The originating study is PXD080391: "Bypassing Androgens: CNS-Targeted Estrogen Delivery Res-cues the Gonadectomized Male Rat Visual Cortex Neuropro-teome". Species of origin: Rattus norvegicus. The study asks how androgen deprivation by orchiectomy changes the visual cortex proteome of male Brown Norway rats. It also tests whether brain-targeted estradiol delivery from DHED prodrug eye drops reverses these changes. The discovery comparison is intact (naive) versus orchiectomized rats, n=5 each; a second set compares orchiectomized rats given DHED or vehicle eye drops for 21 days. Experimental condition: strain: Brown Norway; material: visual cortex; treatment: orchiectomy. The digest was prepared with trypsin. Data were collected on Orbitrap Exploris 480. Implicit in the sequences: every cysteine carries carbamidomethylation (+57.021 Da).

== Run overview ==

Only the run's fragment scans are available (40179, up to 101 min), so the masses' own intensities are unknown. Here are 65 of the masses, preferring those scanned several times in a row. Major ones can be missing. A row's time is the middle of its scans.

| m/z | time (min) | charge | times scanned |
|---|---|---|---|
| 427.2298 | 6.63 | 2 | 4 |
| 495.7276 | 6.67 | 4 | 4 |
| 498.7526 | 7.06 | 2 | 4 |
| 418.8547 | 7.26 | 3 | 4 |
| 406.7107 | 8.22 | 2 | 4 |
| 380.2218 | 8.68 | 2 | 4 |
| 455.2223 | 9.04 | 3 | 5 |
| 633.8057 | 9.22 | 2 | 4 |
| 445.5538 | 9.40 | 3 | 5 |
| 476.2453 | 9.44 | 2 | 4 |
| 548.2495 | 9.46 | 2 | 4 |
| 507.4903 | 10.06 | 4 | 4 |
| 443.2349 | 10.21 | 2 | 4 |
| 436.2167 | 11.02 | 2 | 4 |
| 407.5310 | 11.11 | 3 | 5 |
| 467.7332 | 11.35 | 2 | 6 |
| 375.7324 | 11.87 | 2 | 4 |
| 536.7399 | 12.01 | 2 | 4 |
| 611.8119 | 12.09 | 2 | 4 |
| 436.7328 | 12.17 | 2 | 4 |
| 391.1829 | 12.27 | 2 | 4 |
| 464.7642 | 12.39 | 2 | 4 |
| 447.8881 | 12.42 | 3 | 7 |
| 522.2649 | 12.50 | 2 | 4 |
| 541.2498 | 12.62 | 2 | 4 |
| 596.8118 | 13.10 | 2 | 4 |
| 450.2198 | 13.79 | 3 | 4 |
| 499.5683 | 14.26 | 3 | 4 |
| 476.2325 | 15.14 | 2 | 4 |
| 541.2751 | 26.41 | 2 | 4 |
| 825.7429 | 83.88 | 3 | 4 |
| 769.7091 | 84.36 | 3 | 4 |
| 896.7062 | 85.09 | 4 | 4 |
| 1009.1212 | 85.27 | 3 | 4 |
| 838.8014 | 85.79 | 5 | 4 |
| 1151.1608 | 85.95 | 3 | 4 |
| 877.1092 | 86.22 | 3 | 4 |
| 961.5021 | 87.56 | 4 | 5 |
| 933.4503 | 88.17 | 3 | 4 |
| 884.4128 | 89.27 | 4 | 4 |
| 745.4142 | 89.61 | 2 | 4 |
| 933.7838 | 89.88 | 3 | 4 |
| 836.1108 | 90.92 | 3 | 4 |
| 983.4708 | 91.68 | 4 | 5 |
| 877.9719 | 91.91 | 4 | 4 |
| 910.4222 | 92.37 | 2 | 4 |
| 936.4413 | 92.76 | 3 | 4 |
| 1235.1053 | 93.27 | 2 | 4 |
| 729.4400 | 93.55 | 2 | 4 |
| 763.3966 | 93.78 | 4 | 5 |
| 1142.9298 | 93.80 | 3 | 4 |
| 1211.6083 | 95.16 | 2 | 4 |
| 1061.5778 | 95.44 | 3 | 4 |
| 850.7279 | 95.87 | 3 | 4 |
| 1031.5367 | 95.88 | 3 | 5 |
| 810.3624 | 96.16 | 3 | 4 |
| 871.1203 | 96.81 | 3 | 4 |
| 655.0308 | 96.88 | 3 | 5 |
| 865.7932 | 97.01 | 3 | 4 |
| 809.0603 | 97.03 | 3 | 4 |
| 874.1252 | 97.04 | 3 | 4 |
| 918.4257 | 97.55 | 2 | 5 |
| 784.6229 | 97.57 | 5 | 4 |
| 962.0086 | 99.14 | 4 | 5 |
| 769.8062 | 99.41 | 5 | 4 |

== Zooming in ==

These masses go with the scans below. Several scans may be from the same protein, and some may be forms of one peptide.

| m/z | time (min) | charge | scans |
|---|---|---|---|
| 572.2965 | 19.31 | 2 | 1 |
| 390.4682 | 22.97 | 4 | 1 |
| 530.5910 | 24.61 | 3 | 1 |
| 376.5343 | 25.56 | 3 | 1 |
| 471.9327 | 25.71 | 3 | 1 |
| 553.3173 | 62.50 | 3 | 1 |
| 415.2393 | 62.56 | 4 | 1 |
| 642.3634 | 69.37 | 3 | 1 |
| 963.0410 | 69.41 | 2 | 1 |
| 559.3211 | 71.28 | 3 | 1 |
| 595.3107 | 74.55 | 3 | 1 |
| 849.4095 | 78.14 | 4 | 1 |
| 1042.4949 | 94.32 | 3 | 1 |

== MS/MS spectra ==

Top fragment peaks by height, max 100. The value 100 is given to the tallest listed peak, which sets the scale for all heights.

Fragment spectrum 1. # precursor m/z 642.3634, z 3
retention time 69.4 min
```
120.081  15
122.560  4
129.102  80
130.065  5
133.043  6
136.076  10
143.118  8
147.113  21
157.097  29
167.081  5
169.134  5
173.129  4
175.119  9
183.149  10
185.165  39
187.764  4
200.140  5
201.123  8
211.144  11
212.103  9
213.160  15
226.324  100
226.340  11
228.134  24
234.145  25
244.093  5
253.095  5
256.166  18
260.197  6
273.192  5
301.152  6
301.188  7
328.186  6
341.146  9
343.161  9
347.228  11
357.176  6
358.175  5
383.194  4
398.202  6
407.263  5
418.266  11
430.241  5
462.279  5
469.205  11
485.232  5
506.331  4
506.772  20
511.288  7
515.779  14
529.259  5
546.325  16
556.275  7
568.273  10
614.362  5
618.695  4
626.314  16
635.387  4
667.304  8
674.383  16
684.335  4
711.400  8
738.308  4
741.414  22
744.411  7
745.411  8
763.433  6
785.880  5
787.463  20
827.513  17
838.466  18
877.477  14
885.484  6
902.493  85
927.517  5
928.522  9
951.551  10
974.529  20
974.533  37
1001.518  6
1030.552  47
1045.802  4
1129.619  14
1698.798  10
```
Ranking:
1. LVDIKGDPIPNEQVFIK [99%]
Fragment matches:
F immonium: 120.081
y1-H2O: 129.102
y1: 147.113
a2: 185.165
b2: 213.160
y2: 260.197
b3: 328.186
y3: 407.263
y7-H2O++: 430.241
y4: 506.331
b7: 741.414
y6: 763.433
b8: 838.466
y7: 877.477
b9: 951.551
y8: 974.529

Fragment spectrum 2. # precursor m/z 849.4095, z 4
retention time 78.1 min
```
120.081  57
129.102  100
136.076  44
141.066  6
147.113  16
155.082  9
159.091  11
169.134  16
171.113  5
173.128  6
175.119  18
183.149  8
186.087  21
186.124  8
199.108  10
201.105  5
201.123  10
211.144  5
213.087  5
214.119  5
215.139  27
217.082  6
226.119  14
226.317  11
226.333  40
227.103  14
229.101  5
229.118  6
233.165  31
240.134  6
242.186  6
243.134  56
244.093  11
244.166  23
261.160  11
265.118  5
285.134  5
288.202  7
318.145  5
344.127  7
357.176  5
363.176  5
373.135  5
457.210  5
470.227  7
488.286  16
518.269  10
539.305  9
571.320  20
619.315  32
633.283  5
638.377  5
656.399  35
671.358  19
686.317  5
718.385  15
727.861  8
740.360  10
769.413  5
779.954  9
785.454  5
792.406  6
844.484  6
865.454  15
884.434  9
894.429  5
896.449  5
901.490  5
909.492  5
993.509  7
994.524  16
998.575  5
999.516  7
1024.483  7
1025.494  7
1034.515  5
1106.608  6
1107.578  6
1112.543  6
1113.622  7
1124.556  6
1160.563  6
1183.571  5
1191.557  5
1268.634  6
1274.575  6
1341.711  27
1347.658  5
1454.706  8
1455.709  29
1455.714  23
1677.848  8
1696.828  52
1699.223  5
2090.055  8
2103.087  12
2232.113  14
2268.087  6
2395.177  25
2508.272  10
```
Ranking:
1. FLEDQIPQHPETTPSENYYAYHFVPFPK [60%]
Fragment matches:
F immonium: 120.081
y1-H2O: 129.102
Y immonium: 136.076
y1: 147.113
a2: 233.165
y2: 244.166
b2: 261.160
y4: 488.286
b5: 633.283
y10: 1268.634

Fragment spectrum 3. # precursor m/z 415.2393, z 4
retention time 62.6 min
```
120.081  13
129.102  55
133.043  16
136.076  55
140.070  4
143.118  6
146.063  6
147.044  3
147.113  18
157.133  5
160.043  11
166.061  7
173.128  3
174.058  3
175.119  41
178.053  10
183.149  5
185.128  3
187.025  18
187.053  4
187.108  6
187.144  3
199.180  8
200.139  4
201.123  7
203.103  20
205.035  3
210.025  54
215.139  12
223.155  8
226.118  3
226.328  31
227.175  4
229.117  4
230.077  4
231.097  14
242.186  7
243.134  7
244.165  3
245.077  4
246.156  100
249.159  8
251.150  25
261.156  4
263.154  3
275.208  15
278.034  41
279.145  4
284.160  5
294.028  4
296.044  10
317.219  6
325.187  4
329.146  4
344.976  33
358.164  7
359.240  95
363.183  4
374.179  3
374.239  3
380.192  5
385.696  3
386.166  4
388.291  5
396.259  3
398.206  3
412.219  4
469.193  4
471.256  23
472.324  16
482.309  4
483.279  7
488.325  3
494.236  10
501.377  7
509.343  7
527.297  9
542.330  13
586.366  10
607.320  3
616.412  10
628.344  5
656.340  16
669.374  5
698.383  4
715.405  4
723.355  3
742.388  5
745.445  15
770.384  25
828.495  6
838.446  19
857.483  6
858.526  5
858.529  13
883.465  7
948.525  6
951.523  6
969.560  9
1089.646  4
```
Ranking:
1. IKNDVTELEDLIKK [90%]
Fragment matches:
y1-H2O: 129.102
y1: 147.113
b2: 242.186
y2: 275.208
y3: 388.291
b4: 471.256
y4: 501.377
y6: 745.445
y7: 858.529
y8-H2O: 969.560

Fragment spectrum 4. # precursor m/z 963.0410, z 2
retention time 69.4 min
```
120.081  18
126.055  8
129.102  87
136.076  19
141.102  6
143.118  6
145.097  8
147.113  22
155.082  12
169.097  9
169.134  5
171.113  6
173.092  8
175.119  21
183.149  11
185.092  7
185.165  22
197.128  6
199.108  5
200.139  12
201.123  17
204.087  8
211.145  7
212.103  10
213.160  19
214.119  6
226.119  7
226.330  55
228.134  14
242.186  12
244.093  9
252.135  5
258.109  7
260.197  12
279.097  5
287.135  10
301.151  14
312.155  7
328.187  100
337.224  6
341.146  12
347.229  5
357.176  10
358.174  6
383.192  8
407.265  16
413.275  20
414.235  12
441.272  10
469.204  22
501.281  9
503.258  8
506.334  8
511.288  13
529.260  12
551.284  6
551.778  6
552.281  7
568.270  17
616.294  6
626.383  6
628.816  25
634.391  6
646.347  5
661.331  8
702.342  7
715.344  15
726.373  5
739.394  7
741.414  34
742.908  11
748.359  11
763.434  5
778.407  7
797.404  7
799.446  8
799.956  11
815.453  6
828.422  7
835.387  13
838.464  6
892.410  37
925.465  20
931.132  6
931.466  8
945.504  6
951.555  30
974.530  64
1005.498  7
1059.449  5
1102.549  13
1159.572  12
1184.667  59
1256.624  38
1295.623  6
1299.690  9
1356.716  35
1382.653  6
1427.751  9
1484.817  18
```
Same neutral mass as scan 1, in a different charge state and at about the same time. The peaks in common include that scan's b8, b9, y1, y2, y3, y4, y6 and y8.
Ranking:
1. LVDIKGDPIPNEQVFIK [99%]
Fragment matches:
F immonium: 120.081
y1-H2O: 129.102
y1: 147.113
a2: 185.165
b2: 213.160
y2-H2O: 242.186
y2: 260.197
int(KGD): 301.151
b3: 328.187
int(PNE): 341.146
int(EQV): 357.176
int(GDPI): 383.192
y3: 407.265
a4: 413.275
int(DIKG): 414.235
b4: 441.272
int(PNEQ): 469.204
y4: 506.334
int(PIPNE): 551.284
int(PNEQV): 568.270
b6: 626.383
y5: 634.391
b12++: 646.347
int(PNEQVF): 715.344
b7: 741.414
y13++: 742.908
y6: 763.434
y14++: 799.446
b8: 838.464
b9: 951.555
y8: 974.530
y10: 1184.667
y11: 1299.690
y12: 1356.716
y13: 1484.817

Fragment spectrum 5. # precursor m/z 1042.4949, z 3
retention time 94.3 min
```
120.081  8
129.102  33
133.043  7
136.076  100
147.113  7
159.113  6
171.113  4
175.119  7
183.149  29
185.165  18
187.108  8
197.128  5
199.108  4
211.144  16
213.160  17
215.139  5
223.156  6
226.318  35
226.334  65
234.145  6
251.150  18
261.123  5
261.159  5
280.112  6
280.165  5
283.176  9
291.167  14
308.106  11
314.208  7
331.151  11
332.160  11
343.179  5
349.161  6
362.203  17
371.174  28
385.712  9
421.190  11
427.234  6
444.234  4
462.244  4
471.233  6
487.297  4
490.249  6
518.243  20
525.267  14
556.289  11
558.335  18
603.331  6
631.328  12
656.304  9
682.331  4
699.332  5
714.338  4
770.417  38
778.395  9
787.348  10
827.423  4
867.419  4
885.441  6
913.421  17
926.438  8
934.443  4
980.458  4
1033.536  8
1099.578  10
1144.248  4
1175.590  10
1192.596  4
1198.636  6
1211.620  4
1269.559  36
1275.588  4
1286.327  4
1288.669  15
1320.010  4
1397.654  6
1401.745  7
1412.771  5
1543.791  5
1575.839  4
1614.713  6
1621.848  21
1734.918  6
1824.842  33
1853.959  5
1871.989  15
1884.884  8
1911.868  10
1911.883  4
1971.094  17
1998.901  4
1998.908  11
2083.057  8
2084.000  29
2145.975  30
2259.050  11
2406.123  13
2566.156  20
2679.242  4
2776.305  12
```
Ranking:
1. VSYPLCFIFSSPLGCKPEQQMMYAGSK [99%]
Fragment matches:
F immonium: 120.081
y1-H2O: 129.102
C(cam) immonium: 133.043
Y immonium: 136.076
y1: 147.113
a2: 159.113
b2: 187.108
y2: 234.145
y3: 291.167
b3-H2O: 332.160
y4: 362.203
int(PLC): 371.174
int(LCF): 421.190
int(PLCF): 518.243
y5: 525.267
int(PLGCK): 556.289
int(PLCFI): 631.328
y6: 656.304
y12++: 699.332
int(PLCFIF): 778.395
y7: 787.348
y25+++: 980.458
y11: 1269.559
y12: 1397.654
y14: 1614.713
y16: 1824.842
y17: 1911.883
y18: 1998.908
y19: 2145.975
y20: 2259.050
y21: 2406.123
y22: 2566.156
y23: 2679.242
y24: 2776.305
Likely also present: VLTPTQVMNRPSSISWDGLDPGKLYTLVLTDPDAPSRK (4+, m/z 1042.80): b2 213.160, b3 314.208, y4 487.297, y5 558.335, y7 770.417, y8 885.441, y10 1099.578, y11 1198.636, y13 1412.771, y14 1575.839, y18 1971.094, b19 2083.057

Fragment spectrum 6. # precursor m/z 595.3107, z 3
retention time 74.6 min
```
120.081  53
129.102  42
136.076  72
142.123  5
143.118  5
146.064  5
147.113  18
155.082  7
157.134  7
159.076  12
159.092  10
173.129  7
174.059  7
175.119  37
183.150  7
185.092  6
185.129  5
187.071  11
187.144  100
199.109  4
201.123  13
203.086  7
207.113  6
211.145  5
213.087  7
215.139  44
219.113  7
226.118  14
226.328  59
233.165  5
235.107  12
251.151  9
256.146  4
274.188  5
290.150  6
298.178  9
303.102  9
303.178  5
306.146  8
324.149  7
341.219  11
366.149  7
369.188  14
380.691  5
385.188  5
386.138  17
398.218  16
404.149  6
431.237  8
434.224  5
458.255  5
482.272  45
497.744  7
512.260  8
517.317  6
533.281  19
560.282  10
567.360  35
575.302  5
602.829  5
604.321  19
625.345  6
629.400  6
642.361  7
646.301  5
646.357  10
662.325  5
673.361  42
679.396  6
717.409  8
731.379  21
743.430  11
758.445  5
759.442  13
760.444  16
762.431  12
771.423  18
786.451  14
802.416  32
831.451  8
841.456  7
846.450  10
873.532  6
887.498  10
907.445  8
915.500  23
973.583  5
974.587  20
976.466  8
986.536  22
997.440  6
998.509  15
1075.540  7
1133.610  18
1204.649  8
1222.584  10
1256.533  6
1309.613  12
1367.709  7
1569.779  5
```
Ranking:
1. TLMAYAFALAGNQEKR [99%]
Fragment matches:
F immonium: 120.081
Y immonium: 136.076
y1: 175.119
a2: 187.144
b2: 215.139
int(AFA): 290.150
int(AYA): 306.146
int(MAY): 366.149
y8++: 458.255
y11++: 602.829
y6: 731.379
y7: 802.416
y8: 915.500
y9: 986.536
y10: 1133.610
y11: 1204.649
y12: 1367.709
y14: 1569.779

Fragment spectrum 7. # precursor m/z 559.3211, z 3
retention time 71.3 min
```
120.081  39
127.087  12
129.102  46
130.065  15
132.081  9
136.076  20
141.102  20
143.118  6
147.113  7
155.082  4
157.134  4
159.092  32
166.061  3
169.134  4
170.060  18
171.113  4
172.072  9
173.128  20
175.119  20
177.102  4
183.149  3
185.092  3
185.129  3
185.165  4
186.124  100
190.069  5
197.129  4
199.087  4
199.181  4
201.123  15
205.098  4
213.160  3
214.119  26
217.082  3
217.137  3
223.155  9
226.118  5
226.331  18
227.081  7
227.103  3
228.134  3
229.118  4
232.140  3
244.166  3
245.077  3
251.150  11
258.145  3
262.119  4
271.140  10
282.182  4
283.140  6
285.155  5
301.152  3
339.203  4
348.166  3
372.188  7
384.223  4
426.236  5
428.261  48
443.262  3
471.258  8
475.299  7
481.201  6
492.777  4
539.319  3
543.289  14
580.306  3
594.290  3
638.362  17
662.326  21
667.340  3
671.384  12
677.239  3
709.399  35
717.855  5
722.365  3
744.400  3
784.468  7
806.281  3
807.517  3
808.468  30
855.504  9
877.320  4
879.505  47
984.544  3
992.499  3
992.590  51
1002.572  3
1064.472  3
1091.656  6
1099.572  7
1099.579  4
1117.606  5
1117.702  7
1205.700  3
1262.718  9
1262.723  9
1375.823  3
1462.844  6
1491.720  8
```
Ranking:
1. NVSLGNVLAVAYATKR [99%]
Fragment matches:
Y immonium: 136.076
y1: 175.119
a2: 186.124
b2: 214.119
int(SLG): 258.145
int(GNV): 271.140
b3-H2O: 283.140
int(LGN): 285.155
b3: 301.152
int(SLGN): 372.188
int(LGNV): 384.223
a5: 443.262
b5: 471.258
y4: 475.299
y5: 638.362
b7-NH3: 667.340
y6: 709.399
y7: 808.468
y8: 879.505
y9: 992.590
y10: 1091.656
y11: 1205.700
y12: 1262.723
y14: 1462.844
Likely also present: WGFGMDEALKDPVGR (3+, m/z 559.94): y2 232.140, y4 428.261, y5 543.289, y6 671.384, y7 784.468, y8 855.504, y9 984.544, y10 1099.572, y14 1491.720

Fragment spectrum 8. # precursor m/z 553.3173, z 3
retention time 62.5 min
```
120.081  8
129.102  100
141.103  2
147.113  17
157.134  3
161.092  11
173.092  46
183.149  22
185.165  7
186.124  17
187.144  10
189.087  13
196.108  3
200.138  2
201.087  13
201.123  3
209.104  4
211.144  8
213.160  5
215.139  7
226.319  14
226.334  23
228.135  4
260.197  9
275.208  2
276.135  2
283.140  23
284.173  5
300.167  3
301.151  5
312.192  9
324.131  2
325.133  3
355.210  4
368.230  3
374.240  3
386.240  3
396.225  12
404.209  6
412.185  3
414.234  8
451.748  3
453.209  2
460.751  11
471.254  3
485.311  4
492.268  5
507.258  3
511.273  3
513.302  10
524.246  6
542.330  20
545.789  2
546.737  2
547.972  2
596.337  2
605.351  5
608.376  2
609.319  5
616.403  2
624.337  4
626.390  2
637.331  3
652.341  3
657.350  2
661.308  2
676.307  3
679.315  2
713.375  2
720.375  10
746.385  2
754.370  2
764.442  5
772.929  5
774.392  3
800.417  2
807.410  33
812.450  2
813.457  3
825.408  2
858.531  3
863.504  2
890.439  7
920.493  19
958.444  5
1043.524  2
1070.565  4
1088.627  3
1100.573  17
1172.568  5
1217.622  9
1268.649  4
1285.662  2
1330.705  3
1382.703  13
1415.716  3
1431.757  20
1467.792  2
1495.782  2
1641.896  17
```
Same neutral mass as scan 3, at another charge and at about the same time. The peaks in common include scan 3's b4, y1, y2 and y7.
Ranking:
1. IKNDVTELEDLIKK [90%]
Fragment matches:
y1-H2O: 129.102
y1: 147.113
y2: 275.208
b4: 471.254
y5: 616.403
y13++: 772.929
b7: 800.417
y7: 858.531
y9: 1088.627

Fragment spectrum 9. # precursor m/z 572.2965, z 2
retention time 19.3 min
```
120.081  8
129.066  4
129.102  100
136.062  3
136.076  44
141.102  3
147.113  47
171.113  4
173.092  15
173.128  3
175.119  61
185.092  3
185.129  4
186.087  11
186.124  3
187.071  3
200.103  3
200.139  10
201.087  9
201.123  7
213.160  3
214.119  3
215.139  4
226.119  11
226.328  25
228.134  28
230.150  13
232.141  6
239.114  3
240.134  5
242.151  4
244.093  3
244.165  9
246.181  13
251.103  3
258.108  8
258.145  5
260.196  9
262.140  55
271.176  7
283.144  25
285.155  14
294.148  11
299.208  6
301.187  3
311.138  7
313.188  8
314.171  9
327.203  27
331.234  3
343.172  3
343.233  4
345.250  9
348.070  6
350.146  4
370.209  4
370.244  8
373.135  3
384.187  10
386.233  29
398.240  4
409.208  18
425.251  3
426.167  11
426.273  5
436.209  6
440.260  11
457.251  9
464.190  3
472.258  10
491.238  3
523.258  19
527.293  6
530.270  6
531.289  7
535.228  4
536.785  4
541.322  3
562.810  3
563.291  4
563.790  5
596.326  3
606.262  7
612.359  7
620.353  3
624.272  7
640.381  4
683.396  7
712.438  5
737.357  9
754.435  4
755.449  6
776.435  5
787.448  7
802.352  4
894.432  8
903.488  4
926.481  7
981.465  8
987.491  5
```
Ranking:
1. ETHNAAIIM(+15.99)K [90%]
Fragment matches:
y1-H2O: 129.102
y1: 147.113
y2-CH4SO: 230.150
y2: 294.148
y3-CH4SO: 343.233
b3-H2O: 350.146
y8-CH4SO++: 425.251
y8++: 457.251
b4-H2O: 464.190
b5-H2O: 535.228
parent-H2O++: 563.291
parent-H2O++ M+1: 563.790
b6-H2O: 606.262
b6: 624.272
y7-CH4SO: 712.438
b7: 737.357
y7: 776.435

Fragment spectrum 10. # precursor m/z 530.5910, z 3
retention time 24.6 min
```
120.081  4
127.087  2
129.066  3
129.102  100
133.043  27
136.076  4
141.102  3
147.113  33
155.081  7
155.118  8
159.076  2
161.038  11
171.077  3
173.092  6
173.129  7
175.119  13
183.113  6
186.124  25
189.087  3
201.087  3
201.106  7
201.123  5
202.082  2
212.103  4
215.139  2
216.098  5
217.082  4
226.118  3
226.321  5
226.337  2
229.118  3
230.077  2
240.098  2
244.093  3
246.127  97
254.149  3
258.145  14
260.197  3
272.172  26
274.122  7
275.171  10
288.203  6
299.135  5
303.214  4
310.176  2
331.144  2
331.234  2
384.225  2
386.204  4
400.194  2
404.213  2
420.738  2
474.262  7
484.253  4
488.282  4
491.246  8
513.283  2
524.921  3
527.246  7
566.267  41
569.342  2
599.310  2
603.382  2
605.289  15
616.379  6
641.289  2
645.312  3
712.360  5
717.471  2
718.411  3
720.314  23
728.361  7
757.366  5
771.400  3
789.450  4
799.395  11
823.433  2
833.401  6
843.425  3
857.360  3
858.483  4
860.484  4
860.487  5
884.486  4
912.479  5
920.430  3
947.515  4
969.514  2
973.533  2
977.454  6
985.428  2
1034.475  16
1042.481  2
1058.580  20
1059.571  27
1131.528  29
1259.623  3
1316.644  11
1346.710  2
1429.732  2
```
Ranking:
1. CIGKPGGSLDNSEQK [99%]
Fragment matches:
int(PG-CO): 127.087
y1-H2O: 129.102
a1: 133.043
y1: 147.113
int(PG): 155.081
int(SL-CO): 173.129
int(SL-H2O): 183.113
int(GK): 186.124
int(SE-CO): 189.087
int(SL): 201.123
int(NS): 202.082
int(PGG): 212.103
int(SE): 217.082
int(LD): 229.118
int(DN): 230.077
y4++: 246.127
y2-NH3: 258.145
b2: 274.122
y2: 275.171
int(PGGS): 299.135
b3: 331.144
y3-H2O: 386.204
y3: 404.213
y4: 491.246
parent-NH3+++: 524.921
int(PGGSLD): 527.246
y11++: 566.267
y5: 605.289
y6: 720.314
b8: 757.366
y7: 833.401
y8: 920.430
y9: 977.454
y10: 1034.475
y11: 1131.528
y12: 1259.623
y13: 1316.644
y14: 1429.732

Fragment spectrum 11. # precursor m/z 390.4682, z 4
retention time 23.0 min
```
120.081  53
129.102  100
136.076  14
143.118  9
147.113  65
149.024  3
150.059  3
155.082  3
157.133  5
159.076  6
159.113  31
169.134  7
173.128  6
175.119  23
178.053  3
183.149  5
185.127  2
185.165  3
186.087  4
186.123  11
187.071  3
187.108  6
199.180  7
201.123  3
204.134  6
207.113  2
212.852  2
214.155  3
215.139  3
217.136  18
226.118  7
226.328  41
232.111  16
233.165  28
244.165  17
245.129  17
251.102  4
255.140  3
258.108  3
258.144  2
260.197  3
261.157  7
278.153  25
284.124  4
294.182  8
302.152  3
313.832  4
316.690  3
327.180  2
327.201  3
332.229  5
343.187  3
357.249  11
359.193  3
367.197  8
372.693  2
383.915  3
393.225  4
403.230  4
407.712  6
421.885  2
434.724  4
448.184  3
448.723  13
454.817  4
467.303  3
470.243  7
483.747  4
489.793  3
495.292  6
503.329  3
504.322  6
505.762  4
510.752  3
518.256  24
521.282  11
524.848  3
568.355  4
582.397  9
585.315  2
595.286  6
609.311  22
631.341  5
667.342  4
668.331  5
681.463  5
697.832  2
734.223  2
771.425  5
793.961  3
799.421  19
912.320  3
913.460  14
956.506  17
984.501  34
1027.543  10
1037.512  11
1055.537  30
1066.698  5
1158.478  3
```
Ranking:
1. FRKETHNAAIIMK [95%]
Fragment matches:
F immonium: 120.081
y1-H2O: 129.102
y1: 147.113
y2: 278.153
b7-NH3++: 448.723
b8-H2O++: 483.747
y4: 504.322
a6: 771.425
b6: 799.421
b7: 913.460
a8: 956.506
b8: 984.501
a9: 1027.543
b9: 1055.537
Likely also present: TGTVKVPKPIK (3+, m/z 389.92): b2 159.076, y2 260.197, y3 357.249, b4 359.193, y5 582.397, y6 681.463, y10 1066.698

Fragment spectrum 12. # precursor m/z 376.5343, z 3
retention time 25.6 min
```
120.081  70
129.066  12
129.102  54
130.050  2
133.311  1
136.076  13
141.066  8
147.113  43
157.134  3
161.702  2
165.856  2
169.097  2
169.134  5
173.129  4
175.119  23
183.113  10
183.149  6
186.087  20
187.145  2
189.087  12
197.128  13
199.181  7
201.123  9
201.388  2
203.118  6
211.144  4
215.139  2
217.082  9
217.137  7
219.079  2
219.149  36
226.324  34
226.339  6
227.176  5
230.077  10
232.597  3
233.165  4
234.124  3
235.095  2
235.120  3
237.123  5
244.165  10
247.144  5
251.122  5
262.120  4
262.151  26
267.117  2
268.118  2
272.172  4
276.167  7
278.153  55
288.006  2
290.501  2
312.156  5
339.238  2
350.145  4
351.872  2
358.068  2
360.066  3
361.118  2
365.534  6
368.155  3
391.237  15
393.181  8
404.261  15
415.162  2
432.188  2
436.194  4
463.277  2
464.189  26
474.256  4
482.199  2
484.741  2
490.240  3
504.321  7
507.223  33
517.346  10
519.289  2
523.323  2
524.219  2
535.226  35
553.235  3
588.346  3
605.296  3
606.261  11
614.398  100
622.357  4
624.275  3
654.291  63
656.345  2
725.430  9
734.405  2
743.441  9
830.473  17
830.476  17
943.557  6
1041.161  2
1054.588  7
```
Compared with scan 9, this peptide measures about 16.00 Da lighter. The peaks in common include that scan's b6 and y1. Moved by the same mass: that scan's y2 to 278.153.
Ranking:
1. ETHNAAIIMK [99%]
Fragment matches:
y1-H2O: 129.102
y1: 147.113
b4-H2O++: 232.597
b5-H2O++: 268.118
y2: 278.153
b3-H2O: 350.145
b3: 368.155
y3: 391.237
b4-H2O: 464.189
b4: 482.199
y4: 504.321
b5-H2O: 535.226
b5: 553.235
b6-H2O: 606.261
b6: 624.275
Likely also present: GQISEPLKTR (3+, m/z 376.88): y1 175.119, b2 186.087, y2 276.167, y3 404.261, y4 517.346, y5 614.398, y6 743.441, y7 830.473, y8 943.557

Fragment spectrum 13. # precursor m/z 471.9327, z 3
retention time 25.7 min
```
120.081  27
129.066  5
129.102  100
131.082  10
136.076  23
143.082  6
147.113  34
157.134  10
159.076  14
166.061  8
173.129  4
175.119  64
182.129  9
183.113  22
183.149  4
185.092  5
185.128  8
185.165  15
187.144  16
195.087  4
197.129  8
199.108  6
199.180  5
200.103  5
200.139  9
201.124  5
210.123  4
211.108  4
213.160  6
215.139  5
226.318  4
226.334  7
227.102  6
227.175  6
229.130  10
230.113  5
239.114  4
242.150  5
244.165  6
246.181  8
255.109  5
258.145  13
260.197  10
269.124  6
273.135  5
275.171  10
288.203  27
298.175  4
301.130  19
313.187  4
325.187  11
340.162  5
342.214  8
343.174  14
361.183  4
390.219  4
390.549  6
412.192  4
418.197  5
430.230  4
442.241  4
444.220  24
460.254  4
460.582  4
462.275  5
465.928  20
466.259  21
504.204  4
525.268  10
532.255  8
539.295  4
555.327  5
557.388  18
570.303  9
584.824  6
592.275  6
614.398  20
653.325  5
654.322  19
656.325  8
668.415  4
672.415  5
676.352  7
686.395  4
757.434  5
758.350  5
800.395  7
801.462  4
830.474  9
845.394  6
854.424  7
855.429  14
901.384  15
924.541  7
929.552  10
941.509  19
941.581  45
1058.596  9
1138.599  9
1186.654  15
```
Ranking:
1. QVQEKEDLLRR [99%]
Fragment matches:
y1: 175.119
a2: 200.139
b2-H2O: 210.123
b2-NH3: 211.108
parent-H2O+++: 465.928
parent-NH3+++: 466.259
y4: 557.388
y9-H2O++: 584.824
y5: 672.415
y6: 801.462
y7: 929.552
y8: 1058.596
y9: 1186.654

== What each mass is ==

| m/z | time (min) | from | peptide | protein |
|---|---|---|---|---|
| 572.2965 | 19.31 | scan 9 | ETHNAAIIM(+15.99)K | Gmfb |
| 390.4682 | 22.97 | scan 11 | FRKETHNAAIIMK | Gmfb |
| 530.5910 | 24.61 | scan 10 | CIGKPGGSLDNSEQK | Timm13 |
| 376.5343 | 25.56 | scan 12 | ETHNAAIIMK | Gmfb |
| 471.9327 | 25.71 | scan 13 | QVQEKEDLLRR | Sfr1 |
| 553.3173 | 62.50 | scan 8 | IKNDVTELEDLIKK | Sfr1 |
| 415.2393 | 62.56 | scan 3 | IKNDVTELEDLIKK | Sfr1 |
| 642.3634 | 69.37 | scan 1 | LVDIKGDPIPNEQVFIK | Mug1 (or a close relative) |
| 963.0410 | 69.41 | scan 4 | LVDIKGDPIPNEQVFIK | Mug1 (or a close relative) |
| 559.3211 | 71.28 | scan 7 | NVSLGNVLAVAYATKR | Dpp3 |
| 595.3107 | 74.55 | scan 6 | TLMAYAFALAGNQEKR | Mug1 |
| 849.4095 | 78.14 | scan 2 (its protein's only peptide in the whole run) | FLEDQIPQHPETTPSENYYAYHFVPFPK (uncertain) | Adprm, if the peptide is right (rests on one peptide) |
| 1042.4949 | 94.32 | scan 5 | VSYPLCFIFSSPLGCKPEQQMMYAGSK | Gmfb |

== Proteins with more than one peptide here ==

- Scans 1, 4 and 6: 2 peptides of Murinoglobulin-1 (Mug1, Q03626). These scans cover residues 369-385 and 1161-1176 of its 1487 residues. 1 of the peptides could also come from a close relative.
- Scans 3, 8 and 13: 2 peptides of Swi5-dependent recombination DNA repair protein 1 homolog (Sfr1, Q6TXG9). These scans cover residues 167-177 and 186-199 of its 251 residues.
- Scans 5, 9, 11 and 12: 3 peptides of Glia maturation factor beta (Gmfb, Q63228). These scans cover residues 23-35 and 82-108 of its 142 residues.